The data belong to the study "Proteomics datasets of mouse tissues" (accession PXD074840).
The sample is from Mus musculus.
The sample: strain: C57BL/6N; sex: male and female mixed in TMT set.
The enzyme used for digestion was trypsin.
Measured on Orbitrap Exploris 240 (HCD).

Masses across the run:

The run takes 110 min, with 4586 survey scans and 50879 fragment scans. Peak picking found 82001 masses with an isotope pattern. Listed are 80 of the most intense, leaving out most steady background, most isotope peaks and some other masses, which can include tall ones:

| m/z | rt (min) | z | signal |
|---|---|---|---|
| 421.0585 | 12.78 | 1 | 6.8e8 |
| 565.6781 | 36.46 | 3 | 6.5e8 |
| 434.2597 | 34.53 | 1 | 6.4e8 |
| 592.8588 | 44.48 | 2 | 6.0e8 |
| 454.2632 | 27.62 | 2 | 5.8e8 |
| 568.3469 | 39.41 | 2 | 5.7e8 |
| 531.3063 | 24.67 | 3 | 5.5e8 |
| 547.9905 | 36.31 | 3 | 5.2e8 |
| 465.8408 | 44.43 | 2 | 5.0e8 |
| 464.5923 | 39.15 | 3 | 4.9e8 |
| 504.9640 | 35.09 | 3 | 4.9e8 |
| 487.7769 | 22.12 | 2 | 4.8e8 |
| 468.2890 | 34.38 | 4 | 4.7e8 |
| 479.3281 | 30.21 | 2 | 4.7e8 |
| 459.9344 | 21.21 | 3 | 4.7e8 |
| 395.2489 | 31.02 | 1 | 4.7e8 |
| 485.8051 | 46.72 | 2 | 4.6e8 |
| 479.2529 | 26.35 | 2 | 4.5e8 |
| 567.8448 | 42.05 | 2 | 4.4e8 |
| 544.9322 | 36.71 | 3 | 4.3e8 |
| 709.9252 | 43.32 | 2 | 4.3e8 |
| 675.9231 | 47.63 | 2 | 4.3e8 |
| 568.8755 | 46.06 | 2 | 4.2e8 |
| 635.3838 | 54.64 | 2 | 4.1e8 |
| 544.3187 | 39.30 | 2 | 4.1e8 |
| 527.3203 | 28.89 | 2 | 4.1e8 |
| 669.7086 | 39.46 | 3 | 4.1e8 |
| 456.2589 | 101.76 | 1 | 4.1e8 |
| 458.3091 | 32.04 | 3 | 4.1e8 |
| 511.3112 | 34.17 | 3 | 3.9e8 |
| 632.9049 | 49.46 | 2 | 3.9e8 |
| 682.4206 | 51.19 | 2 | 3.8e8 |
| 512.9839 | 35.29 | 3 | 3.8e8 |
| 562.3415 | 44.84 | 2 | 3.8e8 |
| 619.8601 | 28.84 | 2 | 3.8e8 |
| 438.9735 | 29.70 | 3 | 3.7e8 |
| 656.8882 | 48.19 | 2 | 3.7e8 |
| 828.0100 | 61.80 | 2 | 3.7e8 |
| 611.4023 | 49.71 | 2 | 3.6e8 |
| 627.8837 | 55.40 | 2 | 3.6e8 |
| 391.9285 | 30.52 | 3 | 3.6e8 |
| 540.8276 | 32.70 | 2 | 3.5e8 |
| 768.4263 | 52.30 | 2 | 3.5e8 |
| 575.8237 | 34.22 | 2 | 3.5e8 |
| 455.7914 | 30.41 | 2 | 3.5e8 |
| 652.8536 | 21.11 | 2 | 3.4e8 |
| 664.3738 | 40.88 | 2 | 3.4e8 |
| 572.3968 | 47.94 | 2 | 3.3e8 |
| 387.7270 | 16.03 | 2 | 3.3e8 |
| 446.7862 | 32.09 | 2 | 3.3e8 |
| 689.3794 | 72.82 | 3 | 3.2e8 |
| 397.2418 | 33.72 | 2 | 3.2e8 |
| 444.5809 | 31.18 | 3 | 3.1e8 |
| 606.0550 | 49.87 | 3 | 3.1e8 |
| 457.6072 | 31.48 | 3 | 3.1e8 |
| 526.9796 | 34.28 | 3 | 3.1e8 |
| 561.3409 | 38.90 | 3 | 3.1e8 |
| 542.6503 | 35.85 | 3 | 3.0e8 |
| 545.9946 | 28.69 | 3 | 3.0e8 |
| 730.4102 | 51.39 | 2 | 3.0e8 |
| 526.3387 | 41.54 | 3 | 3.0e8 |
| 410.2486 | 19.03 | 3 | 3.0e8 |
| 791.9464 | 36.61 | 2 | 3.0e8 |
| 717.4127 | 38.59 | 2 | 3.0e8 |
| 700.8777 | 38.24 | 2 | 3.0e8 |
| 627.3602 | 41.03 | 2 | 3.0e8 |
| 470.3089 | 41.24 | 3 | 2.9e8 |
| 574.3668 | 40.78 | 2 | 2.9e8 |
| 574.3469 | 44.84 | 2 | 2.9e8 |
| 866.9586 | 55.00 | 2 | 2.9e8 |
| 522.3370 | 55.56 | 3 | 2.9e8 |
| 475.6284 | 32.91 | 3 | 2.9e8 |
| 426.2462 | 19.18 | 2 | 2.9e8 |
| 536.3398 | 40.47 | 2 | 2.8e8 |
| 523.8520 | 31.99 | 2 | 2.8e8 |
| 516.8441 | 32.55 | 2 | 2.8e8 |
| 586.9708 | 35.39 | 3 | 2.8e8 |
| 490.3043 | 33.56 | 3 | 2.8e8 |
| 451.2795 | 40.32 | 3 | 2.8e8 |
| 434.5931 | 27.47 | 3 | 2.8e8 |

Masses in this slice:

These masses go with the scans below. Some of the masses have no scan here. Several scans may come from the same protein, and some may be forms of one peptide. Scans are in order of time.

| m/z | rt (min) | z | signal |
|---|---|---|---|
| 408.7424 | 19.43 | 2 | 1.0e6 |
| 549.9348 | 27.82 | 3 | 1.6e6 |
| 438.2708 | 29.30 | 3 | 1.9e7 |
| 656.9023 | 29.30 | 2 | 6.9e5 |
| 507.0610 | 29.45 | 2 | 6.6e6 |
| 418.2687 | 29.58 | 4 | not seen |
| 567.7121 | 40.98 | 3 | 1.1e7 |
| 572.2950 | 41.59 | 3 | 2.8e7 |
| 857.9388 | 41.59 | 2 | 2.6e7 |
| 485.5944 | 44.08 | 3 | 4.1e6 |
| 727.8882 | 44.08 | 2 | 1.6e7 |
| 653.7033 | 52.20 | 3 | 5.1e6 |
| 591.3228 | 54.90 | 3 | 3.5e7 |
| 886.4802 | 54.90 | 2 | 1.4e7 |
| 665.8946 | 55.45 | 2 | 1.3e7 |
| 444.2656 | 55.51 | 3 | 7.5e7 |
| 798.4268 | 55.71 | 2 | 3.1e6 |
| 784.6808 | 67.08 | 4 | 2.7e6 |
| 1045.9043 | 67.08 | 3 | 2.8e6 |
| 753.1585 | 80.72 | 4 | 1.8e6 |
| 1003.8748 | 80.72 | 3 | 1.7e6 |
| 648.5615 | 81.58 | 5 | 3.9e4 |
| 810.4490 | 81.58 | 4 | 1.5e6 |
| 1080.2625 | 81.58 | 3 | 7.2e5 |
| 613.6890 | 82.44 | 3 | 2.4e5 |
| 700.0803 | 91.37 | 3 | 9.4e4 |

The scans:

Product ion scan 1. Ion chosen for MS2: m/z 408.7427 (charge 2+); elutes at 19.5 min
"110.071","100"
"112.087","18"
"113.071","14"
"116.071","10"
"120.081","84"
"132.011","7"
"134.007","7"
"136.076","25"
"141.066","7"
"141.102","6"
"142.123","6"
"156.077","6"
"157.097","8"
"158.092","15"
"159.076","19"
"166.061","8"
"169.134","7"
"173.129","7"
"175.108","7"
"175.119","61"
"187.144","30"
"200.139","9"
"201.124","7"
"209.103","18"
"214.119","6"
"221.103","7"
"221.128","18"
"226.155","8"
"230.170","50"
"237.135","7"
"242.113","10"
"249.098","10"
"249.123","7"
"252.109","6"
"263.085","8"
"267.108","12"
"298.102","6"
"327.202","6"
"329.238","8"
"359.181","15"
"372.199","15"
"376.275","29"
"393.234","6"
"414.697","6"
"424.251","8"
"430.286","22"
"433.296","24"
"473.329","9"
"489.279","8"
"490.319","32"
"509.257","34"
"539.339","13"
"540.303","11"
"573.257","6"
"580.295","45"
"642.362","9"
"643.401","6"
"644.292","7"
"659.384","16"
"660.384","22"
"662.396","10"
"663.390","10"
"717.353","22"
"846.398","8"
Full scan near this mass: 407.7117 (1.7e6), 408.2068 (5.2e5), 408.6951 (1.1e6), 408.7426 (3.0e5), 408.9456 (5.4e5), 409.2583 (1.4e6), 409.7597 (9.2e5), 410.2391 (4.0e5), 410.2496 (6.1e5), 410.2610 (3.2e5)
Top candidate: none found

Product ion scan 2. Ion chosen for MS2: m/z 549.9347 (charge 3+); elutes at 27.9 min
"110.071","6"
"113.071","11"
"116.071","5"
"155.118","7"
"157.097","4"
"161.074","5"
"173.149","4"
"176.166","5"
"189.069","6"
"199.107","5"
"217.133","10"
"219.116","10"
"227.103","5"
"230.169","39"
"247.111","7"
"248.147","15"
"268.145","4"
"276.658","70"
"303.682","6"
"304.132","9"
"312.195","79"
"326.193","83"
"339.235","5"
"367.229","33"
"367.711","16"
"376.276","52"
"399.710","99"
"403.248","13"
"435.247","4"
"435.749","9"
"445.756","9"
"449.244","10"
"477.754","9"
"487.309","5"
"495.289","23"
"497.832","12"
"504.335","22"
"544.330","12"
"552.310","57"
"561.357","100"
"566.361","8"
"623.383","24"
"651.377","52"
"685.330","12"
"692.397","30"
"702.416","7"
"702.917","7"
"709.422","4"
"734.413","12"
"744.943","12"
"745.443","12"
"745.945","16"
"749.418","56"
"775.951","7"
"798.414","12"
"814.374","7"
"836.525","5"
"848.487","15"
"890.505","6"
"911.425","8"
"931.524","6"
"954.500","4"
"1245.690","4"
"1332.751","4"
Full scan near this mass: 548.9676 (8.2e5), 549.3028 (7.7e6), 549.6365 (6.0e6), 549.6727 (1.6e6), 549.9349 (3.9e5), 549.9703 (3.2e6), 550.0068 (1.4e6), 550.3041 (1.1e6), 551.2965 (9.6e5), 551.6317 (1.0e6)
Top candidate: no confident match

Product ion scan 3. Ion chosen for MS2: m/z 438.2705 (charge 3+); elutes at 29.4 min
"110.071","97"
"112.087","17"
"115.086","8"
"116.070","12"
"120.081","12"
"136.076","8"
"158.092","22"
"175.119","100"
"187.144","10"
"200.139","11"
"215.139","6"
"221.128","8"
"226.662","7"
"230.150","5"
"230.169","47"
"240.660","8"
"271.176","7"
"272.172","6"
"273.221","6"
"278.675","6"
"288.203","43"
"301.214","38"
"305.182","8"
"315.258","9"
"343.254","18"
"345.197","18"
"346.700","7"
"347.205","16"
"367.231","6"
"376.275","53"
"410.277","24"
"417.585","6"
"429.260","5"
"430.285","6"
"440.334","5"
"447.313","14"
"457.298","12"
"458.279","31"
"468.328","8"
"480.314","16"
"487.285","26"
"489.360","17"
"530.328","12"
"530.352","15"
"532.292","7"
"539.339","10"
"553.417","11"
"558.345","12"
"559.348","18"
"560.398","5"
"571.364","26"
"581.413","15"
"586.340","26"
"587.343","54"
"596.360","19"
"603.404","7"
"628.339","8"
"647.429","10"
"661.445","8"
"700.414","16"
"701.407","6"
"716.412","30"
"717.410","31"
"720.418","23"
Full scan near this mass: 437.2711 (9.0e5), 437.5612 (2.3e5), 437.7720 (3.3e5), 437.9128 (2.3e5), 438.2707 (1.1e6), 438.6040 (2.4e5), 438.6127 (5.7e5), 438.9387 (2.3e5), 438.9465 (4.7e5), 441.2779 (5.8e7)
Top candidate: [+229.1629]-IHETNLK[+229.1629] (high, 99%)
Source protein: Aconitate hydratase, mitochondrial (Aco2, Q99KI0)
Fragment matches:
"110.071","97" imm. H
"112.087","17" unassigned
"115.086","8" unassigned
"116.070","12" unassigned
"120.081","12" unassigned
"136.076","8" unassigned
"158.092","22" unassigned
"175.119","100" unassigned
"187.144","10" unassigned
"200.139","11" unassigned
"215.139","6" unassigned
"221.128","8" unassigned
"226.662","7" unassigned
"230.150","5" unassigned
"230.169","47" tag ion
"240.660","8" b2++
"271.176","7" unassigned
"272.172","6" unassigned
"273.221","6" unassigned
"278.675","6" unassigned
"288.203","43" unassigned
"301.214","38" unassigned
"305.182","8" b3++
"315.258","9" a1
"343.254","18" b1
"345.197","18" unassigned
"346.700","7" b4-H2O++
"347.205","16" unassigned
"367.231","6" unassigned
"376.275","53" y1
"410.277","24" unassigned
"417.585","6" unassigned
"429.260","5" unassigned
"430.285","6" unassigned
"440.334","5" unassigned
"447.313","14" unassigned
"457.298","12" unassigned
"458.279","31" unassigned
"468.328","8" unassigned
"480.314","16" b2
"487.285","26" unassigned
"489.360","17" y2
"530.328","12" unassigned
"530.352","15" unassigned
"532.292","7" unassigned
"539.339","10" unassigned
"553.417","11" unassigned
"558.345","12" unassigned
"559.348","18" unassigned
"560.398","5" unassigned
"571.364","26" unassigned
"581.413","15" unassigned
"586.340","26" unassigned
"587.343","54" unassigned
"596.360","19" unassigned
"603.404","7" y3
"628.339","8" unassigned
"647.429","10" unassigned
"661.445","8" unassigned
"700.414","16" unassigned
"701.407","6" unassigned
"716.412","30" unassigned
"717.410","31" unassigned
"720.418","23" unassigned

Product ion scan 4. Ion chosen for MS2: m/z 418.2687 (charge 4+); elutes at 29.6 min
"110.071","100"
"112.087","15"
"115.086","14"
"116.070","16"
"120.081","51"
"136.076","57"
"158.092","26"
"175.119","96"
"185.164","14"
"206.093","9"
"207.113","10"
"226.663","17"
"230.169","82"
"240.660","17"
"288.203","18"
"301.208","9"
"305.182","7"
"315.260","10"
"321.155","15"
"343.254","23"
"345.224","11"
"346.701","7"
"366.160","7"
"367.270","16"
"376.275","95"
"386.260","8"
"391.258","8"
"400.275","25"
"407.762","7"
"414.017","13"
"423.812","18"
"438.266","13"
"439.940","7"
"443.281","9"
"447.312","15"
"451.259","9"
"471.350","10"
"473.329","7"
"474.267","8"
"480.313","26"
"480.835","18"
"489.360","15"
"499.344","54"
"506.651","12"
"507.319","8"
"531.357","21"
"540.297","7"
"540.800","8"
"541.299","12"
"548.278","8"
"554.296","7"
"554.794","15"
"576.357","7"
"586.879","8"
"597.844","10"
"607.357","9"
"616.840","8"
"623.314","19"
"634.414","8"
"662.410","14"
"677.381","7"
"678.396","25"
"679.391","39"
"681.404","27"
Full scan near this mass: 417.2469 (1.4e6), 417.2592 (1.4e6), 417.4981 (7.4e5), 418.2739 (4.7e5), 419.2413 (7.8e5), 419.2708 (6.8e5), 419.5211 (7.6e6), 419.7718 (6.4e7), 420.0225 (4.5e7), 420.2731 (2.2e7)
Against scan 3, the neutral mass is about 357.26 Da heavier. Shared peaks include that scan's b1, b2, b2++, b3++ and y1.
Top candidate: [+229.1629]-IHETNLK[+229.1629]K[+229.1629] (high, 99%)
Source protein: Aconitate hydratase, mitochondrial (Aco2, Q99KI0)
Fragment matches:
"110.071","100" imm. H
"112.087","15" unassigned
"115.086","14" unassigned
"116.070","16" unassigned
"120.081","51" unassigned
"136.076","57" unassigned
"158.092","26" unassigned
"175.119","96" unassigned
"185.164","14" unassigned
"206.093","9" unassigned
"207.113","10" unassigned
"226.663","17" unassigned
"230.169","82" tag ion
"240.660","17" b2++
"288.203","18" unassigned
"301.208","9" unassigned
"305.182","7" b3++
"315.260","10" a1
"321.155","15" unassigned
"343.254","23" b1
"345.224","11" unassigned
"346.701","7" b4-H2O++
"366.160","7" unassigned
"367.270","16" y2++
"376.275","95" y1
"386.260","8" unassigned
"391.258","8" unassigned
"400.275","25" unassigned
"407.762","7" unassigned
"414.017","13" precursor-NH3++++
"423.812","18" y3++
"438.266","13" unassigned
"439.940","7" unassigned
"443.281","9" unassigned
"447.312","15" unassigned
"451.259","9" unassigned
"471.350","10" unassigned
"473.329","7" unassigned
"474.267","8" unassigned
"480.313","26" b2
"480.835","18" y4++
"489.360","15" unassigned
"499.344","54" unassigned
"506.651","12" unassigned
"507.319","8" unassigned
"531.357","21" y5++
"540.297","7" unassigned
"540.800","8" unassigned
"541.299","12" unassigned
"548.278","8" unassigned
"554.296","7" unassigned
"554.794","15" unassigned
"576.357","7" unassigned
"586.879","8" y6-H2O++
"597.844","10" unassigned
"607.357","9" unassigned
"616.840","8" unassigned
"623.314","19" unassigned
"634.414","8" unassigned
"662.410","14" unassigned
"677.381","7" unassigned
"678.396","25" unassigned
"679.391","39" unassigned
"681.404","27" unassigned

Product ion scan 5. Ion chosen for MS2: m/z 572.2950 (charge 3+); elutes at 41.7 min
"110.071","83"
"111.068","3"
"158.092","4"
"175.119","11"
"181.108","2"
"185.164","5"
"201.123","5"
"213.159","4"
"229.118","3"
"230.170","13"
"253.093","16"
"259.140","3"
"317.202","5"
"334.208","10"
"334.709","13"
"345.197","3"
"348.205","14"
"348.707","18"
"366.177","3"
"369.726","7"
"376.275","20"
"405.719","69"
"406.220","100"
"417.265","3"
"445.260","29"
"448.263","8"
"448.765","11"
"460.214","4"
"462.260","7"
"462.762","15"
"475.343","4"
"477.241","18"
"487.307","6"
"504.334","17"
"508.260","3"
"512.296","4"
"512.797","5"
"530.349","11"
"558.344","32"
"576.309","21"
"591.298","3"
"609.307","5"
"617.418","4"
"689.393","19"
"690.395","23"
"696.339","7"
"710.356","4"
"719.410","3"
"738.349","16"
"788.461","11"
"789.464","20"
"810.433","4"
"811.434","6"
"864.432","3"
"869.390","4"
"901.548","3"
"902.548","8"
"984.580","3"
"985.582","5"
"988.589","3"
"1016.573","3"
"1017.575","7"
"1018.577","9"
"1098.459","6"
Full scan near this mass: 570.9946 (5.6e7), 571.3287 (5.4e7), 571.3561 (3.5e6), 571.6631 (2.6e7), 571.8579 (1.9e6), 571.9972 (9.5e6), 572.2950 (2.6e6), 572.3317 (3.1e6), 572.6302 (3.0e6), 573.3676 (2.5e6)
Top candidate: [+229.1629]-DYTEMNDLQK[+229.1629] (fairly high, 90%)
Source protein: Glutathione peroxidase 1 (Gpx1, P11352)
Fragment matches:
"110.071","83" unassigned
"111.068","3" unassigned
"158.092","4" unassigned
"175.119","11" unassigned
"181.108","2" unassigned
"185.164","5" unassigned
"201.123","5" unassigned
"213.159","4" unassigned
"229.118","3" unassigned
"230.170","13" tag ion
"253.093","16" unassigned
"259.140","3" unassigned
"317.202","5" a1
"334.208","10" unassigned
"334.709","13" unassigned
"345.197","3" b1
"348.205","14" unassigned
"348.707","18" unassigned
"366.177","3" unassigned
"369.726","7" unassigned
"376.275","20" y1
"405.719","69" unassigned
"406.220","100" unassigned
"417.265","3" unassigned
"445.260","29" unassigned
"448.263","8" unassigned
"448.765","11" unassigned
"460.214","4" unassigned
"462.260","7" unassigned
"462.762","15" unassigned
"475.343","4" unassigned
"477.241","18" unassigned
"487.307","6" y2-NH3
"504.334","17" y2
"508.260","3" b2
"512.296","4" unassigned
"512.797","5" unassigned
"530.349","11" unassigned
"558.344","32" unassigned
"576.309","21" unassigned
"591.298","3" b3-H2O
"609.307","5" b3
"617.418","4" y3
"689.393","19" unassigned
"690.395","23" unassigned
"696.339","7" unassigned
"710.356","4" a4
"719.410","3" unassigned
"738.349","16" b4
"788.461","11" unassigned
"789.464","20" unassigned
"810.433","4" unassigned
"811.434","6" unassigned
"864.432","3" unassigned
"869.390","4" b5
"901.548","3" unassigned
"902.548","8" unassigned
"984.580","3" unassigned
"985.582","5" unassigned
"988.589","3" unassigned
"1016.573","3" unassigned
"1017.575","7" unassigned
"1018.577","9" unassigned
"1098.459","6" b7
Probable second peptide in the scan: [+229.1629]-SQIHDIVLVGGSTR (3+), giving 175.119 y1, 445.260 b2, 477.241 y5, 558.344 b3, 576.309 y6, 689.393 y7, 788.461 y8, 810.433 b5, 901.548 y9, 1016.573 y10

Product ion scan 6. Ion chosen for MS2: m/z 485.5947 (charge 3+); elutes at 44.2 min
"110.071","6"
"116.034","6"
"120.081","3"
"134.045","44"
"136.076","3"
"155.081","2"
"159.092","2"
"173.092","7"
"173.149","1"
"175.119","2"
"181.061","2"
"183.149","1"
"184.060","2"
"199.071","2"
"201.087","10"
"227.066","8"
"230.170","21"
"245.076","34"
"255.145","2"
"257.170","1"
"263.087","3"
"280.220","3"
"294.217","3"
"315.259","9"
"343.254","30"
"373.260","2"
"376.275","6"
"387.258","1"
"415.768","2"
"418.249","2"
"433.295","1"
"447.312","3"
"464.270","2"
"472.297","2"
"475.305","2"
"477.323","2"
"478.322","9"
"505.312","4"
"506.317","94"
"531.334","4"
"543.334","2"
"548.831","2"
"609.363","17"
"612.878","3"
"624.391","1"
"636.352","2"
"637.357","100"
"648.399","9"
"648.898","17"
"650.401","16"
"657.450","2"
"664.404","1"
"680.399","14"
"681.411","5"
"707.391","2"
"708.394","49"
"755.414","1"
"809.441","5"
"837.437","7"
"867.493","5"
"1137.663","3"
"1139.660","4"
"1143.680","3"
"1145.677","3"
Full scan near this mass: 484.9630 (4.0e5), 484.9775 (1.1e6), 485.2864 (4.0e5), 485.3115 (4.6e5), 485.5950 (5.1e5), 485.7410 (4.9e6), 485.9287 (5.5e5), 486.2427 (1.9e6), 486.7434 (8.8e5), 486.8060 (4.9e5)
Top candidate: [+229.1629]-LEAPDADELPR (fairly high, 90%)
Source protein: Aconitate hydratase, mitochondrial (Aco2, Q99KI0)
Fragment matches:
"110.071","6" unassigned
"116.034","6" unassigned
"120.081","3" unassigned
"134.045","44" unassigned
"136.076","3" unassigned
"155.081","2" unassigned
"159.092","2" unassigned
"173.092","7" unassigned
"173.149","1" unassigned
"175.119","2" y1
"181.061","2" unassigned
"183.149","1" unassigned
"184.060","2" unassigned
"199.071","2" unassigned
"201.087","10" unassigned
"227.066","8" unassigned
"230.170","21" tag ion
"245.076","34" unassigned
"255.145","2" y2-NH3
"257.170","1" unassigned
"263.087","3" unassigned
"280.220","3" unassigned
"294.217","3" unassigned
"315.259","9" a1
"343.254","30" b1
"373.260","2" unassigned
"376.275","6" unassigned
"387.258","1" unassigned
"415.768","2" unassigned
"418.249","2" unassigned
"433.295","1" unassigned
"447.312","3" unassigned
"464.270","2" unassigned
"472.297","2" b2
"475.305","2" unassigned
"477.323","2" unassigned
"478.322","9" unassigned
"505.312","4" unassigned
"506.317","94" unassigned
"531.334","4" unassigned
"543.334","2" b3
"548.831","2" unassigned
"609.363","17" unassigned
"612.878","3" unassigned
"624.391","1" unassigned
"636.352","2" unassigned
"637.357","100" unassigned
"648.399","9" unassigned
"648.898","17" unassigned
"650.401","16" unassigned
"657.450","2" unassigned
"664.404","1" unassigned
"680.399","14" unassigned
"681.411","5" unassigned
"707.391","2" unassigned
"708.394","49" unassigned
"755.414","1" b5
"809.441","5" unassigned
"837.437","7" unassigned
"867.493","5" unassigned
"1137.663","3" unassigned
"1139.660","4" unassigned
"1143.680","3" unassigned
"1145.677","3" unassigned

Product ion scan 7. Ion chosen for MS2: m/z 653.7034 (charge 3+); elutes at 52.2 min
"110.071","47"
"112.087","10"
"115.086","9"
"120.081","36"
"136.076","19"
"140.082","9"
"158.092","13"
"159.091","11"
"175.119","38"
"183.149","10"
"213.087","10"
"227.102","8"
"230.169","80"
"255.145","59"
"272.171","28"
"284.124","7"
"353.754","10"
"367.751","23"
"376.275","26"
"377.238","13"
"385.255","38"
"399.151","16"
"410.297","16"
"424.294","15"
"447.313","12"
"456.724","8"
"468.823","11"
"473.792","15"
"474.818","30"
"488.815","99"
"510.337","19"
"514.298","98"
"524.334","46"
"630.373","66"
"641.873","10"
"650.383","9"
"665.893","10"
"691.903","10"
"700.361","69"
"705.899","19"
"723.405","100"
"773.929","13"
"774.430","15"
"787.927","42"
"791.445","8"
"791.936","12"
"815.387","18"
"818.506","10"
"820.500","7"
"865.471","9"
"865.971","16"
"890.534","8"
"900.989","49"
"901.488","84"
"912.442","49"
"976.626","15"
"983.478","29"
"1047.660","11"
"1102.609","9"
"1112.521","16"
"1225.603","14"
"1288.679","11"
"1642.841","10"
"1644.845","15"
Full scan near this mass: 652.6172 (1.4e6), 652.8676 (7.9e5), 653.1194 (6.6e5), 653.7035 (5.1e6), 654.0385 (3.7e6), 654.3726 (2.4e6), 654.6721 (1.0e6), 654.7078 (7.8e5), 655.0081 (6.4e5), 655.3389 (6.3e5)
Relative to scan 6, this peptide measures about 504.33 Da heavier. The peaks in common include that scan's y1. Moved by the same mass: scan 6's b2 to 976.626 (b4 here), b3 to 1047.660 (b5 here).
Top candidate: [+229.1629]-FK[+229.1629]LEAPDADELPR (high, 99%)
Source protein: Aconitate hydratase, mitochondrial (Aco2, Q99KI0)
Fragment matches:
"110.071","47" unassigned
"112.087","10" imm. R-NH3
"115.086","9" unassigned
"120.081","36" imm. F
"136.076","19" unassigned
"140.082","9" unassigned
"158.092","13" y1-NH3
"159.091","11" unassigned
"175.119","38" y1
"183.149","10" unassigned
"213.087","10" PD internal
"227.102","8" unassigned
"230.169","80" tag ion
"255.145","59" y2-NH3
"272.171","28" y2
"284.124","7" APD internal
"353.754","10" unassigned
"367.751","23" b2++
"376.275","26" unassigned
"377.238","13" b1
"385.255","38" y3
"399.151","16" PDAD internal
"410.297","16" unassigned
"424.294","15" b3++
"447.313","12" unassigned
"456.724","8" y8++
"468.823","11" unassigned
"473.792","15" unassigned
"474.818","30" unassigned
"488.815","99" b4++
"510.337","19" unassigned
"514.298","98" y4
"524.334","46" b5++
"630.373","66" b7++
"641.873","10" unassigned
"650.383","9" unassigned
"665.893","10" b8++
"691.903","10" unassigned
"700.361","69" y6
"705.899","19" unassigned
"723.405","100" b9++
"773.929","13" unassigned
"774.430","15" unassigned
"787.927","42" b10++
"791.445","8" unassigned
"791.936","12" y12++
"815.387","18" y7
"818.506","10" unassigned
"820.500","7" unassigned
"865.471","9" unassigned
"865.971","16" unassigned
"890.534","8" unassigned
"900.989","49" unassigned
"901.488","84" unassigned
"912.442","49" y8
"976.626","15" b4
"983.478","29" y9
"1047.660","11" b5
"1102.609","9" unassigned
"1112.521","16" y10
"1225.603","14" y11
"1288.679","11" unassigned
"1642.841","10" unassigned
"1644.845","15" unassigned

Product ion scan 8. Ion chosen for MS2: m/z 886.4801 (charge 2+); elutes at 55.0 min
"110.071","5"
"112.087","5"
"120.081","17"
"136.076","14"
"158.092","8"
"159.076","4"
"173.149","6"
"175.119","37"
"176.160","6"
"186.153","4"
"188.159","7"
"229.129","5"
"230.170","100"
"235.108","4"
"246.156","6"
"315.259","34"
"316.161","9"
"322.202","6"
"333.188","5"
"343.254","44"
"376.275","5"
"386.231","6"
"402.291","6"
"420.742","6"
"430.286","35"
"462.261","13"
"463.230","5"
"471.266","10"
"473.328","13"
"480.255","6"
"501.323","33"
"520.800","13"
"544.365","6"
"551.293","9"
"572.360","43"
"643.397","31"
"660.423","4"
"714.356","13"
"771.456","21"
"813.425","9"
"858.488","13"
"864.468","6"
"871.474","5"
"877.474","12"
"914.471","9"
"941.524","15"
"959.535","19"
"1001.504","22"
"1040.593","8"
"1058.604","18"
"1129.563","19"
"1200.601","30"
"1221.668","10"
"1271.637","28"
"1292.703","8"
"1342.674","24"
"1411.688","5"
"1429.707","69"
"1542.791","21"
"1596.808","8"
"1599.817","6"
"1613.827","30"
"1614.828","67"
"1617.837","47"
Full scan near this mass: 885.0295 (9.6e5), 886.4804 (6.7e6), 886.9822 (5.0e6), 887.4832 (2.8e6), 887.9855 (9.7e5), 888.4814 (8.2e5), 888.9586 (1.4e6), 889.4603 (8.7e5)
Top candidate: [+229.1629]-LSAAAQSTVYAFSAR (high, 99%)
Source protein: Glutathione peroxidase 1 (Gpx1, P11352)
Fragment matches:
"110.071","5" unassigned
"112.087","5" imm. R-NH3
"120.081","17" imm. F
"136.076","14" imm. Y
"158.092","8" y1-NH3
"159.076","4" SA internal
"173.149","6" unassigned
"175.119","37" y1
"176.160","6" unassigned
"186.153","4" unassigned
"188.159","7" unassigned
"229.129","5" y2-NH3
"230.170","100" tag ion
"235.108","4" YA internal
"246.156","6" y2
"315.259","34" a1
"316.161","9" y3-NH3
"322.202","6" unassigned
"333.188","5" y3
"343.254","44" b1
"376.275","5" unassigned
"386.231","6" unassigned
"402.291","6" a2
"420.742","6" unassigned
"430.286","35" b2
"462.261","13" unassigned
"463.230","5" y4-NH3
"471.266","10" unassigned
"473.328","13" a3
"480.255","6" y4
"501.323","33" b3
"520.800","13" unassigned
"544.365","6" a4
"551.293","9" y5
"572.360","43" b4
"643.397","31" b5
"660.423","4" unassigned
"714.356","13" y6
"771.456","21" b6
"813.425","9" y7
"858.488","13" b7
"864.468","6" unassigned
"871.474","5" unassigned
"877.474","12" precursor-H2O++
"914.471","9" y8
"941.524","15" b8-H2O
"959.535","19" b8
"1001.504","22" y9
"1040.593","8" b9-H2O
"1058.604","18" b9
"1129.563","19" y10
"1200.601","30" y11
"1221.668","10" b10
"1271.637","28" y12
"1292.703","8" b11
"1342.674","24" y13
"1411.688","5" y14-H2O
"1429.707","69" y14
"1542.791","21" unassigned
"1596.808","8" unassigned
"1599.817","6" unassigned
"1613.827","30" unassigned
"1614.828","67" unassigned
"1617.837","47" unassigned

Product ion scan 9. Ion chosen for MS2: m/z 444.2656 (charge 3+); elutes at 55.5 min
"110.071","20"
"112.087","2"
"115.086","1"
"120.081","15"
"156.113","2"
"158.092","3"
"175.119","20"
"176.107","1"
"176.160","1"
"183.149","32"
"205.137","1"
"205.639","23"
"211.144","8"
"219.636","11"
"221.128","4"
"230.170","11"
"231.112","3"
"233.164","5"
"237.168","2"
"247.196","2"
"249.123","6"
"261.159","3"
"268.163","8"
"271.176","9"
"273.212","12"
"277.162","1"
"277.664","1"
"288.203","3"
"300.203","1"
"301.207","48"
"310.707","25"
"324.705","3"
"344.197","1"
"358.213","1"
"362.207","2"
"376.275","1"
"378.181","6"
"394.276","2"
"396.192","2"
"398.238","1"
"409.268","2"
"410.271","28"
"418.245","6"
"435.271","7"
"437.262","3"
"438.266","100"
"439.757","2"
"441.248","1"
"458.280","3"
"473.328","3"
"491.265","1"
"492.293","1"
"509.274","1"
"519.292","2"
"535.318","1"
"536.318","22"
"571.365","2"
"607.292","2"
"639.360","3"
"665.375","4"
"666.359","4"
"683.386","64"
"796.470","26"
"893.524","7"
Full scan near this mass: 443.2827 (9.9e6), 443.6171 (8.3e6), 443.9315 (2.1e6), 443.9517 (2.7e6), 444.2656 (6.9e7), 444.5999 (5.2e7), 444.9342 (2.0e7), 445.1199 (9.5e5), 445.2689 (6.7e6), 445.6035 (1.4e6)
Top candidate: [+229.1629]-AHPLFTFLR (high, 99%)
Source protein: Glutathione peroxidase 1 (Gpx1, P11352)
Fragment matches:
"110.071","20" imm. H
"112.087","2" imm. R-NH3
"115.086","1" unassigned
"120.081","15" imm. F
"156.113","2" unassigned
"158.092","3" y1-NH3
"175.119","20" y1
"176.107","1" unassigned
"176.160","1" unassigned
"183.149","32" PL-CO internal
"205.137","1" unassigned
"205.639","23" unassigned
"211.144","8" PL internal
"219.636","11" b2++
"221.128","4" FT-CO internal
"230.170","11" tag ion
"231.112","3" FT-H2O internal
"233.164","5" LF-CO internal
"237.168","2" unassigned
"247.196","2" unassigned
"249.123","6" FT internal
"261.159","3" LF internal
"268.163","8" b3++
"271.176","9" y2-NH3
"273.212","12" a1
"277.162","1" unassigned
"277.664","1" unassigned
"288.203","3" y2
"300.203","1" unassigned
"301.207","48" b1
"310.707","25" unassigned
"324.705","3" b4++
"344.197","1" y8+++
"358.213","1" PLF internal
"362.207","2" LFT internal
"376.275","1" unassigned
"378.181","6" FTF-H2O internal
"394.276","2" unassigned
"396.192","2" FTF internal
"398.238","1" b5++
"409.268","2" unassigned
"410.271","28" a2
"418.245","6" y3-NH3
"435.271","7" y3
"437.262","3" unassigned
"438.266","100" b2
"439.757","2" b6-H2O++
"441.248","1" unassigned
"458.280","3" unassigned
"473.328","3" unassigned
"491.265","1" unassigned
"492.293","1" unassigned
"509.274","1" LFTF internal
"519.292","2" y4-NH3
"535.318","1" b3
"536.318","22" y4
"571.365","2" unassigned
"607.292","2" unassigned
"639.360","3" unassigned
"665.375","4" y5-H2O
"666.359","4" y5-NH3
"683.386","64" y5
"796.470","26" y6
"893.524","7" y7

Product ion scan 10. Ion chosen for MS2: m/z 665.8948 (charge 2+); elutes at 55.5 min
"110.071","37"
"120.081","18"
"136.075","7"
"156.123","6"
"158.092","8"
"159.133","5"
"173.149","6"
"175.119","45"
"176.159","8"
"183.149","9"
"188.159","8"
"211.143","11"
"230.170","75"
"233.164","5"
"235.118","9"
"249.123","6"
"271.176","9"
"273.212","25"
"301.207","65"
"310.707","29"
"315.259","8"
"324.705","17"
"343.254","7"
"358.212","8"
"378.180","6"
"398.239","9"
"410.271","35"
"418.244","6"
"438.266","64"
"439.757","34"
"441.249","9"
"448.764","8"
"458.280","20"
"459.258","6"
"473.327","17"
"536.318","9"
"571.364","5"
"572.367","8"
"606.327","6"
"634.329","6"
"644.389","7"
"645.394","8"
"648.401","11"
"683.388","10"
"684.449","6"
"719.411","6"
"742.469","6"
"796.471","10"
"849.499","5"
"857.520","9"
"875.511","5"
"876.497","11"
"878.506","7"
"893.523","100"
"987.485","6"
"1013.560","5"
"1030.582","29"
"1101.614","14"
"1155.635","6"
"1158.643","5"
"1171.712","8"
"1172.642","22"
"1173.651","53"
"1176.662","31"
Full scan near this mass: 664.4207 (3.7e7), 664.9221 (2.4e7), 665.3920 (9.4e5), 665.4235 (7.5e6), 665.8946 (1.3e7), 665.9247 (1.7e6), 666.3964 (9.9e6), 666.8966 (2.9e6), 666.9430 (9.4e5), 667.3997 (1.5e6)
The same neutral mass as scan 9, at another charge and at about the same time. The peaks in common include that scan's b2, b4++, b5++, y1, y4, y5, y6 and y7.
Top candidate: [+229.1629]-AHPLFTFLR (high, 99%)
Source protein: Glutathione peroxidase 1 (Gpx1, P11352)
Fragment matches:
"110.071","37" imm. H
"120.081","18" imm. F
"136.075","7" unassigned
"156.123","6" unassigned
"158.092","8" y1-NH3
"159.133","5" unassigned
"173.149","6" unassigned
"175.119","45" y1
"176.159","8" unassigned
"183.149","9" PL-CO internal
"188.159","8" unassigned
"211.143","11" PL internal
"230.170","75" tag ion
"233.164","5" unassigned
"235.118","9" HP internal
"249.123","6" FT internal
"271.176","9" y2-NH3
"273.212","25" a1
"301.207","65" b1
"310.707","29" unassigned
"315.259","8" unassigned
"324.705","17" b4++
"343.254","7" unassigned
"358.212","8" PLF internal
"378.180","6" unassigned
"398.239","9" b5++
"410.271","35" a2
"418.244","6" y3-NH3
"438.266","64" b2
"439.757","34" b6-H2O++
"441.249","9" unassigned
"448.764","8" b6++
"458.280","20" unassigned
"459.258","6" PLFT internal
"473.327","17" unassigned
"536.318","9" y4
"571.364","5" unassigned
"572.367","8" unassigned
"606.327","6" PLFTF internal
"634.329","6" unassigned
"644.389","7" unassigned
"645.394","8" unassigned
"648.401","11" b4
"683.388","10" y5
"684.449","6" unassigned
"719.411","6" PLFTFL internal
"742.469","6" unassigned
"796.471","10" y6
"849.499","5" unassigned
"857.520","9" unassigned
"875.511","5" y7-H2O
"876.497","11" y7-NH3
"878.506","7" b6-H2O
"893.523","100" y7
"987.485","6" unassigned
"1013.560","5" y8-NH3
"1030.582","29" y8
"1101.614","14" unassigned
"1155.635","6" unassigned
"1158.643","5" unassigned
"1171.712","8" unassigned
"1172.642","22" unassigned
"1173.651","53" unassigned
"1176.662","31" unassigned

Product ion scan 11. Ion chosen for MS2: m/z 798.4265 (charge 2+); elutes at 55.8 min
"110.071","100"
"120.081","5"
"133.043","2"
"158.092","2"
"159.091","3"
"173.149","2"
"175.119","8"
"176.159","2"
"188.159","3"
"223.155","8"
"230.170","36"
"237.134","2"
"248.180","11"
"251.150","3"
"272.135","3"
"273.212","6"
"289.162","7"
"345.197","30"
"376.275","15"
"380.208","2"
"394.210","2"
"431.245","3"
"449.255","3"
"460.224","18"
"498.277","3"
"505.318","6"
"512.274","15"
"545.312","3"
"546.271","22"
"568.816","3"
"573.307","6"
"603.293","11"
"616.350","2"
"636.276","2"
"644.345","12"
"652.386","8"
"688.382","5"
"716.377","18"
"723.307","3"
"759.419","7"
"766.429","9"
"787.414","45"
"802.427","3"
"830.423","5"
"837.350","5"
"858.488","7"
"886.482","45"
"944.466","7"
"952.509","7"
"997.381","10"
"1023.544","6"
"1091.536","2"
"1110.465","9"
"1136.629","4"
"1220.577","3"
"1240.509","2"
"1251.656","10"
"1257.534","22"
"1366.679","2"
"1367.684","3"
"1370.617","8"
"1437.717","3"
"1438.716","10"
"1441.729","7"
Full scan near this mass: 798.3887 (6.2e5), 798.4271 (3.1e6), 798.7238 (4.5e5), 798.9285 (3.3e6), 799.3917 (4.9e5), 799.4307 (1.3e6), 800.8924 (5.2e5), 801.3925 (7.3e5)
Top candidate: [+229.1629]-N[+0.9840]DIAWNFEK[+229.1629] (high, 99%)
Source protein: Glutathione peroxidase 1 (Gpx1, P11352)
Fragment matches:
"110.071","100" unassigned
"120.081","5" imm. F
"133.043","2" unassigned
"158.092","2" unassigned
"159.091","3" imm. W
"173.149","2" unassigned
"175.119","8" unassigned
"176.159","2" unassigned
"188.159","3" unassigned
"223.155","8" unassigned
"230.170","36" tag ion
"237.134","2" unassigned
"248.180","11" unassigned
"251.150","3" unassigned
"272.135","3" unassigned
"273.212","6" unassigned
"289.162","7" unassigned
"345.197","30" b1
"376.275","15" y1
"380.208","2" unassigned
"394.210","2" unassigned
"431.245","3" unassigned
"449.255","3" unassigned
"460.224","18" b2
"498.277","3" unassigned
"505.318","6" y2
"512.274","15" y6++
"545.312","3" a3
"546.271","22" unassigned
"568.816","3" y7++
"573.307","6" b3
"603.293","11" unassigned
"616.350","2" a4
"636.276","2" unassigned
"644.345","12" b4
"652.386","8" y3
"688.382","5" unassigned
"716.377","18" unassigned
"723.307","3" unassigned
"759.419","7" unassigned
"766.429","9" y4
"787.414","45" unassigned
"802.427","3" a5
"830.423","5" b5
"837.350","5" unassigned
"858.488","7" unassigned
"886.482","45" unassigned
"944.466","7" b6
"952.509","7" y5
"997.381","10" unassigned
"1023.544","6" y6
"1091.536","2" b7
"1110.465","9" unassigned
"1136.629","4" y7
"1220.577","3" b8
"1240.509","2" unassigned
"1251.656","10" y8
"1257.534","22" unassigned
"1366.679","2" unassigned
"1367.684","3" unassigned
"1370.617","8" unassigned
"1437.717","3" unassigned
"1438.716","10" unassigned
"1441.729","7" unassigned

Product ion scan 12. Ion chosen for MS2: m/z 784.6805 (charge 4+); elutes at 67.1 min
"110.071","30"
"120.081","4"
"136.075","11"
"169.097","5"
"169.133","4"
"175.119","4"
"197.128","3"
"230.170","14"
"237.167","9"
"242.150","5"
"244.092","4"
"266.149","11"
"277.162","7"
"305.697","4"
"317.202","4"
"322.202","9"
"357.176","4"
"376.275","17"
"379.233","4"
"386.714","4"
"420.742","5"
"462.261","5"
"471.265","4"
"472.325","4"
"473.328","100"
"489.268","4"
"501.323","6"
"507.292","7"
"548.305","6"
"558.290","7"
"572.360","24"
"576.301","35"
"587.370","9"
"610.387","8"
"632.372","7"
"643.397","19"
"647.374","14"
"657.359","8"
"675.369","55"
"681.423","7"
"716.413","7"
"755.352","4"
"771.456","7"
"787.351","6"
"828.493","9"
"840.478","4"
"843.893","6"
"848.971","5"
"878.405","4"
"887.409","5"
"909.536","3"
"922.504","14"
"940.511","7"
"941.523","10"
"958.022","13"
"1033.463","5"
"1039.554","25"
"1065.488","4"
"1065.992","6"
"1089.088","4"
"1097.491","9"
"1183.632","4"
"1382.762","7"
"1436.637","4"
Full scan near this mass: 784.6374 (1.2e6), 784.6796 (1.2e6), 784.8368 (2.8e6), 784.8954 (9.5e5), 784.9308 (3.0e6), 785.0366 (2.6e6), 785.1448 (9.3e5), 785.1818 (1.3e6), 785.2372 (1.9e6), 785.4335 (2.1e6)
Against scan 8, the neutral mass is about 1363.75 Da heavier. Shared peaks include scan 8's b3, b4, b5, b6 and y1.
Top candidate: [+229.1629]-LSAAAQSTVYAFSARPLTGGEPVSLGSLR (fairly high, 90%)
Source protein: Glutathione peroxidase 1 (Gpx1, P11352)
Fragment matches:
"110.071","30" unassigned
"120.081","4" imm. F
"136.075","11" imm. Y
"169.097","5" unassigned
"169.133","4" PV-CO internal
"175.119","4" y1
"197.128","3" PV internal
"230.170","14" tag ion
"237.167","9" unassigned
"242.150","5" unassigned
"244.092","4" GGE internal
"266.149","11" unassigned
"277.162","7" unassigned
"305.697","4" unassigned
"317.202","4" unassigned
"322.202","9" unassigned
"357.176","4" unassigned
"376.275","17" unassigned
"379.233","4" unassigned
"386.714","4" unassigned
"420.742","5" unassigned
"462.261","5" unassigned
"471.265","4" unassigned
"472.325","4" unassigned
"473.328","100" a3
"489.268","4" unassigned
"501.323","6" b3
"507.292","7" unassigned
"548.305","6" unassigned
"558.290","7" unassigned
"572.360","24" b4
"576.301","35" unassigned
"587.370","9" unassigned
"610.387","8" unassigned
"632.372","7" y6
"643.397","19" b5
"647.374","14" unassigned
"657.359","8" unassigned
"675.369","55" unassigned
"681.423","7" unassigned
"716.413","7" unassigned
"755.352","4" unassigned
"771.456","7" b6
"787.351","6" unassigned
"828.493","9" y8
"840.478","4" b7-H2O
"843.893","6" unassigned
"848.971","5" y17++
"878.405","4" unassigned
"887.409","5" unassigned
"909.536","3" unassigned
"922.504","14" y18++
"940.511","7" y9-NH3
"941.523","10" b8-H2O
"958.022","13" y19++
"1033.463","5" unassigned
"1039.554","25" y20++
"1065.488","4" unassigned
"1065.992","6" unassigned
"1089.088","4" y21++
"1097.491","9" unassigned
"1183.632","4" unassigned
"1382.762","7" y14
"1436.637","4" unassigned
Probable second peptide in the scan: [+229.1629]-MAGSVPPALQLQDLTALEERHPDLVVEVAHPK[+229.1629] (5+), giving 376.275 y1, 489.268 b3, 576.301 b4, 610.387 y3, 675.369 b5, 681.423 y4, 909.536 y6

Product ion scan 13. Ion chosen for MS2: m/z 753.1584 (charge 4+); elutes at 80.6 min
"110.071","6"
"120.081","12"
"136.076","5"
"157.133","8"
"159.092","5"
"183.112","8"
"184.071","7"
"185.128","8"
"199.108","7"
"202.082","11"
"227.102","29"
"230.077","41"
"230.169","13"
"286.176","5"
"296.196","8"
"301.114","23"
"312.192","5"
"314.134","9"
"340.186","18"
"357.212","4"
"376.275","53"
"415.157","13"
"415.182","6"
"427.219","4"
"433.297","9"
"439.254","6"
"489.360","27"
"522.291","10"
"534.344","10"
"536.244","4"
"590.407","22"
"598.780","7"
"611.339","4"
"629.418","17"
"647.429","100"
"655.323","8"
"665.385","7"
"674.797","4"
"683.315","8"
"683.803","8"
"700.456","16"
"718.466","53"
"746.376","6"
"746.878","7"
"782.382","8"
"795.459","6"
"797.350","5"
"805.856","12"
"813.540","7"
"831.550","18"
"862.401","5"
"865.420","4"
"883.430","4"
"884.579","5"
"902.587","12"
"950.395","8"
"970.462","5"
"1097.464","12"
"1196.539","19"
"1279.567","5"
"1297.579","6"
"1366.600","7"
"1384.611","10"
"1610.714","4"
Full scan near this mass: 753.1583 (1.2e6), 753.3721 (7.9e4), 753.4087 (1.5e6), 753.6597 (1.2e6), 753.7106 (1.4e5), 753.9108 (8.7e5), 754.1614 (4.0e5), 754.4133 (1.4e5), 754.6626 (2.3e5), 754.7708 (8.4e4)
Top candidate: NDANPETHAFVTSPEIVTALAIAGTLK[+229.1629] (high, 99%)
Source protein: Aconitate hydratase, mitochondrial (Aco2, Q99KI0)
Fragment matches:
"110.071","6" imm. H
"120.081","12" imm. F
"136.076","5" unassigned
"157.133","8" AL-CO internal
"159.092","5" unassigned
"183.112","8" unassigned
"184.071","7" unassigned
"185.128","8" AL internal
"199.108","7" PE-CO internal
"202.082","11" a2
"227.102","29" PE internal
"230.077","41" b2
"230.169","13" tag ion
"286.176","5" TAL internal
"296.196","8" unassigned
"301.114","23" b3
"312.192","5" unassigned
"314.134","9" SPE internal
"340.186","18" PEI internal
"357.212","4" TALA internal
"376.275","53" y1
"415.157","13" b4
"415.182","6" TSPE internal
"427.219","4" SPEI internal
"433.297","9" unassigned
"439.254","6" PEIV internal
"489.360","27" y2
"522.291","10" unassigned
"534.344","10" unassigned
"536.244","4" PETHA internal
"590.407","22" y3
"598.780","7" unassigned
"611.339","4" PEIVTA internal
"629.418","17" y4-H2O
"647.429","100" y4
"655.323","8" unassigned
"665.385","7" unassigned
"674.797","4" unassigned
"683.315","8" PETHAF internal
"683.803","8" b13-H2O++
"700.456","16" y12++
"718.466","53" y5
"746.376","6" unassigned
"746.878","7" unassigned
"782.382","8" unassigned
"795.459","6" unassigned
"797.350","5" b15-NH3++
"805.856","12" b15++
"813.540","7" y6-H2O
"831.550","18" y6
"862.401","5" b16++
"865.420","4" unassigned
"883.430","4" unassigned
"884.579","5" y7-H2O
"902.587","12" y7
"950.395","8" b9
"970.462","5" unassigned
"1097.464","12" b10
"1196.539","19" b11
"1279.567","5" b12-H2O
"1297.579","6" b12
"1366.600","7" b13-H2O
"1384.611","10" b13
"1610.714","4" b15

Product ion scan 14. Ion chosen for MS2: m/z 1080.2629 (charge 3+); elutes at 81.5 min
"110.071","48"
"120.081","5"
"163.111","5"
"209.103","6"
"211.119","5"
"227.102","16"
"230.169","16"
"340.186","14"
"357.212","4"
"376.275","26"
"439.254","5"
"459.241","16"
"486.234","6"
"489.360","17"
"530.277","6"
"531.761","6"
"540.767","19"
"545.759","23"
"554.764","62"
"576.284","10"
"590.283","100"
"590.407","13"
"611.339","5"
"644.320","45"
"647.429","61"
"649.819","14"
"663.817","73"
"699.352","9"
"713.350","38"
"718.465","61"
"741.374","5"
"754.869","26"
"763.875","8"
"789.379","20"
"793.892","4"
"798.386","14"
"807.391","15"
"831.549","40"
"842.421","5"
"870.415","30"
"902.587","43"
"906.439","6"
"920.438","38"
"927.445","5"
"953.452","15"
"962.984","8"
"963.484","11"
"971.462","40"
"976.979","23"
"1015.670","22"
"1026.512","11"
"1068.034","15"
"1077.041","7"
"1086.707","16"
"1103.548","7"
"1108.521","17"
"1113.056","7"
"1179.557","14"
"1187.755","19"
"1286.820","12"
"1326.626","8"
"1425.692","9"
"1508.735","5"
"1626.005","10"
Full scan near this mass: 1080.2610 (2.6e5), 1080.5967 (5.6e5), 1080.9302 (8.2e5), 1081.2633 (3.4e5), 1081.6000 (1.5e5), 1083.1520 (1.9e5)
Compared with scan 13, this peptide measures about 229.16 Da heavier. Recurring here: that scan's y1, y2, y3, y4, y5, y6 and y7. Shifted by that mass: that scan's b2 to 459.241, b3 to 530.277, b4 to 644.320, b9 to 1179.557, b10 to 1326.626.
Top candidate: [+229.1629]-NDANPETHAFVTSPEIVTALAIAGTLK[+229.1629] (high, 99%)
Source protein: Aconitate hydratase, mitochondrial (Aco2, Q99KI0)
Fragment matches:
"110.071","48" imm. H
"120.081","5" imm. F
"163.111","5" unassigned
"209.103","6" HA internal
"211.119","5" unassigned
"227.102","16" PE internal
"230.169","16" tag ion
"340.186","14" PEI internal
"357.212","4" TALA internal
"376.275","26" y1
"439.254","5" PEIV internal
"459.241","16" b2
"486.234","6" unassigned
"489.360","17" y2
"530.277","6" b3
"531.761","6" unassigned
"540.767","19" unassigned
"545.759","23" b8-H2O++
"554.764","62" b8++
"576.284","10" unassigned
"590.283","100" b9++
"590.407","13" y3
"611.339","5" PEIVTA internal
"644.320","45" b4
"647.429","61" y4
"649.819","14" unassigned
"663.817","73" b10++
"699.352","9" unassigned
"713.350","38" b11++
"718.465","61" y5
"741.374","5" b5
"754.869","26" b12-H2O++
"763.875","8" b12++
"789.379","20" unassigned
"793.892","4" unassigned
"798.386","14" b13-H2O++
"807.391","15" b13++
"831.549","40" y6
"842.421","5" a6
"870.415","30" b6
"902.587","43" y7
"906.439","6" unassigned
"920.438","38" b15++
"927.445","5" unassigned
"953.452","15" b7-H2O
"962.984","8" unassigned
"963.484","11" unassigned
"971.462","40" b7
"976.979","23" b16++
"1015.670","22" y8
"1026.512","11" b17++
"1068.034","15" b18-H2O++
"1077.041","7" b18++
"1086.707","16" y9
"1103.548","7" b19-H2O++
"1108.521","17" b8
"1113.056","7" unassigned
"1179.557","14" b9
"1187.755","19" y10
"1286.820","12" y11
"1326.626","8" b10
"1425.692","9" b11
"1508.735","5" b12-H2O
"1626.005","10" y14

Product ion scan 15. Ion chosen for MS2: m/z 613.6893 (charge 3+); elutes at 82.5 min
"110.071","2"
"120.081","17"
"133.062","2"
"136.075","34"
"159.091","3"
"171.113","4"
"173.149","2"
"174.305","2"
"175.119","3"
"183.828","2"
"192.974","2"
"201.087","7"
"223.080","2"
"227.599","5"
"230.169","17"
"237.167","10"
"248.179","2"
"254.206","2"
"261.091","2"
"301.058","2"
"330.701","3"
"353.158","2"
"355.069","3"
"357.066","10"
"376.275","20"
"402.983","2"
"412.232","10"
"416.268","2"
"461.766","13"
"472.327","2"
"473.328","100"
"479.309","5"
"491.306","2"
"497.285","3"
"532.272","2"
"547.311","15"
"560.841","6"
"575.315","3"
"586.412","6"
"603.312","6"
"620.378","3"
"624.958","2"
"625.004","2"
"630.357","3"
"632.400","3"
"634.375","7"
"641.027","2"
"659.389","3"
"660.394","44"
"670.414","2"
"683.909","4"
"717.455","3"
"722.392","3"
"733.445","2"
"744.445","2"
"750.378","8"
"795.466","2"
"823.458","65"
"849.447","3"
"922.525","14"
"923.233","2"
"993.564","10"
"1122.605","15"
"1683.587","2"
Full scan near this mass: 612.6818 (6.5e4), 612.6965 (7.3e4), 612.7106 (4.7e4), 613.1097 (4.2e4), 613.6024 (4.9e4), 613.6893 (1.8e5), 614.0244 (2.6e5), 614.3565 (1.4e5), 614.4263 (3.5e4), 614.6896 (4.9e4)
Top candidate: [+229.1629]-SVMLYVAEMIPK[+229.1629] (high, 99%)
Source protein: Signal recognition particle 19 kDa protein (Srp19, Q9D104)
Fragment matches:
"110.071","2" unassigned
"120.081","17" unassigned
"133.062","2" unassigned
"136.075","34" imm. Y
"159.091","3" unassigned
"171.113","4" VA internal
"173.149","2" unassigned
"174.305","2" unassigned
"175.119","3" unassigned
"183.828","2" unassigned
"192.974","2" unassigned
"201.087","7" AE internal
"223.080","2" unassigned
"227.599","5" unassigned
"230.169","17" tag ion
"237.167","10" y2++
"248.179","2" unassigned
"254.206","2" unassigned
"261.091","2" EM internal
"301.058","2" unassigned
"330.701","3" unassigned
"353.158","2" unassigned
"355.069","3" unassigned
"357.066","10" unassigned
"376.275","20" y1
"402.983","2" unassigned
"412.232","10" unassigned
"416.268","2" b2
"461.766","13" unassigned
"472.327","2" unassigned
"473.328","100" y2
"479.309","5" unassigned
"491.306","2" unassigned
"497.285","3" unassigned
"532.272","2" unassigned
"547.311","15" b3
"560.841","6" unassigned
"575.315","3" unassigned
"586.412","6" y3
"603.312","6" unassigned
"620.378","3" unassigned
"624.958","2" unassigned
"625.004","2" unassigned
"630.357","3" unassigned
"632.400","3" a4
"634.375","7" unassigned
"641.027","2" unassigned
"659.389","3" unassigned
"660.394","44" b4
"670.414","2" unassigned
"683.909","4" unassigned
"717.455","3" y4
"722.392","3" unassigned
"733.445","2" unassigned
"744.445","2" unassigned
"750.378","8" unassigned
"795.466","2" a5
"823.458","65" b5
"849.447","3" unassigned
"922.525","14" b6
"923.233","2" unassigned
"993.564","10" b7
"1122.605","15" b8
"1683.587","2" unassigned

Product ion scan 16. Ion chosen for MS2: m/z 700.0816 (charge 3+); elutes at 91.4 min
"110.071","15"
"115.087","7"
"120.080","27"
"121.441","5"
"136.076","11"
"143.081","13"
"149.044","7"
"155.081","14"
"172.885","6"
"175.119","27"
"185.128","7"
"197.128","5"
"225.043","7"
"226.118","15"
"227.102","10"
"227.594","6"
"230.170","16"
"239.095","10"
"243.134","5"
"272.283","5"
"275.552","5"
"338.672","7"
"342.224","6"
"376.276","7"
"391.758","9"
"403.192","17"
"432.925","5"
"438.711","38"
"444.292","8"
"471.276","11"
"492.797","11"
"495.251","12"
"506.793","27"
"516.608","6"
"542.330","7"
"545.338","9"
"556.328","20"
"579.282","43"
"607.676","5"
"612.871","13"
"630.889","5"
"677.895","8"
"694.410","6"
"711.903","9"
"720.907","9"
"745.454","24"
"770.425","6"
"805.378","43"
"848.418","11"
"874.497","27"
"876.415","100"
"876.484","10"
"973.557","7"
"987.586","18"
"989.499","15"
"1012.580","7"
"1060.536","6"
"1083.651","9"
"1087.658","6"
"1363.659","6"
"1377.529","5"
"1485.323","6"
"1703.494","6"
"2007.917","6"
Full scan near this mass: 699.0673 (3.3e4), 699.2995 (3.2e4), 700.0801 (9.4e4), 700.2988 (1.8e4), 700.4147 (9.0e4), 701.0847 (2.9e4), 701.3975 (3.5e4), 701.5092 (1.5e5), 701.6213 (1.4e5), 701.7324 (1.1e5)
Top candidate: [+229.1629]-ERPVVMAVLESLTGVLR (high, 98%)
Source protein: Importin-4 (Ipo4, Q8VI75)
Fragment matches:
"110.071","15" unassigned
"115.087","7" unassigned
"120.080","27" unassigned
"121.441","5" unassigned
"136.076","11" unassigned
"143.081","13" unassigned
"149.044","7" unassigned
"155.081","14" unassigned
"172.885","6" unassigned
"175.119","27" y1
"185.128","7" unassigned
"197.128","5" unassigned
"225.043","7" unassigned
"226.118","15" unassigned
"227.102","10" unassigned
"227.594","6" unassigned
"230.170","16" tag ion
"239.095","10" unassigned
"243.134","5" unassigned
"272.283","5" unassigned
"275.552","5" unassigned
"338.672","7" unassigned
"342.224","6" unassigned
"376.276","7" unassigned
"391.758","9" unassigned
"403.192","17" unassigned
"432.925","5" unassigned
"438.711","38" unassigned
"444.292","8" y4
"471.276","11" b6++
"492.797","11" unassigned
"495.251","12" unassigned
"506.793","27" b7++
"516.608","6" unassigned
"542.330","7" unassigned
"545.338","9" y5
"556.328","20" b8++
"579.282","43" unassigned
"607.676","5" unassigned
"612.871","13" b9++
"630.889","5" unassigned
"677.895","8" unassigned
"694.410","6" unassigned
"711.903","9" b11-H2O++
"720.907","9" b11++
"745.454","24" y7
"770.425","6" unassigned
"805.378","43" unassigned
"848.418","11" unassigned
"874.497","27" y8
"876.415","100" unassigned
"876.484","10" unassigned
"973.557","7" unassigned
"987.586","18" y9
"989.499","15" unassigned
"1012.580","7" b7
"1060.536","6" unassigned
"1083.651","9" unassigned
"1087.658","6" unassigned
"1363.659","6" unassigned
"1377.529","5" unassigned
"1485.323","6" unassigned
"1703.494","6" unassigned
"2007.917","6" unassigned

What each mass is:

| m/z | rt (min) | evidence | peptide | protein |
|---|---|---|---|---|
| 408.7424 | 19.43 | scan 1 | unknown | - |
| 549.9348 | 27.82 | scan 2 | unknown | - |
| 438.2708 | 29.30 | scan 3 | [+229.1629]-IHETNLK[+229.1629] | Aco2 |
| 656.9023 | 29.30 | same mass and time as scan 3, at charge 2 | [+229.1629]-IHETNLK[+229.1629] | Aco2 |
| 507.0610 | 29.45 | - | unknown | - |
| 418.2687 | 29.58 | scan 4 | [+229.1629]-IHETNLK[+229.1629]K[+229.1629] | Aco2 |
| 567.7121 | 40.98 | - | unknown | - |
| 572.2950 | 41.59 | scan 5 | [+229.1629]-DYTEMNDLQK[+229.1629] | Gpx1 |
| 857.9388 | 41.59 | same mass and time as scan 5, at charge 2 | [+229.1629]-DYTEMNDLQK[+229.1629] | Gpx1 |
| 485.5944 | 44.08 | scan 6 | [+229.1629]-LEAPDADELPR | Aco2 |
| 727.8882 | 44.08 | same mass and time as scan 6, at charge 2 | [+229.1629]-LEAPDADELPR | Aco2 |
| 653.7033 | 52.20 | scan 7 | [+229.1629]-FK[+229.1629]LEAPDADELPR | Aco2 |
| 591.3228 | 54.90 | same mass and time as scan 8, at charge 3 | [+229.1629]-LSAAAQSTVYAFSAR | Gpx1 |
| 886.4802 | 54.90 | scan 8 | [+229.1629]-LSAAAQSTVYAFSAR | Gpx1 |
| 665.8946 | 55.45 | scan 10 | [+229.1629]-AHPLFTFLR | Gpx1 |
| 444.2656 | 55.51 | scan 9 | [+229.1629]-AHPLFTFLR | Gpx1 |
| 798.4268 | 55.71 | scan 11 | [+229.1629]-N[+0.9840]DIAWNFEK[+229.1629] | Gpx1 |
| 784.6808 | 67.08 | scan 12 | [+229.1629]-LSAAAQSTVYAFSARPLTGGEPVSLGSLR | Gpx1 |
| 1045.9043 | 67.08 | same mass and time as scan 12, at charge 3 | [+229.1629]-LSAAAQSTVYAFSARPLTGGEPVSLGSLR | Gpx1 |
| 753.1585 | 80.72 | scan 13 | NDANPETHAFVTSPEIVTALAIAGTLK[+229.1629] | Aco2 |
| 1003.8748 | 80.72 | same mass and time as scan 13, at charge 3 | NDANPETHAFVTSPEIVTALAIAGTLK[+229.1629] | Aco2 |
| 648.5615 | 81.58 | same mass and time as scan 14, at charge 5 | [+229.1629]-NDANPETHAFVTSPEIVTALAIAGTLK[+229.1629] | Aco2 |
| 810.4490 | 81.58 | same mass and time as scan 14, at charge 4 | [+229.1629]-NDANPETHAFVTSPEIVTALAIAGTLK[+229.1629] | Aco2 |
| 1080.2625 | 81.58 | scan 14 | [+229.1629]-NDANPETHAFVTSPEIVTALAIAGTLK[+229.1629] | Aco2 |
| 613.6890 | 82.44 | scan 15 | [+229.1629]-SVMLYVAEMIPK[+229.1629] | Srp19 |
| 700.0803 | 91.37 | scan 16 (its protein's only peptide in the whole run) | [+229.1629]-ERPVVMAVLESLTGVLR | Ipo4 (rests on one peptide) |

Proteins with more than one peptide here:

- Scans 3, 4, 6, 7, 13 and 14: 5 peptides of Aconitate hydratase, mitochondrial (Aco2, Q99KI0). These scans cover residues 480-506, 522-534 and 694-701 of its 780 residues.
- Scans 5, 8, 9, 10, 11 and 12: 5 peptides of Glutathione peroxidase 1 (Gpx1, P11352). These scans cover residues 6-34, 53-62, 120-128 and 156-164 of its 201 residues.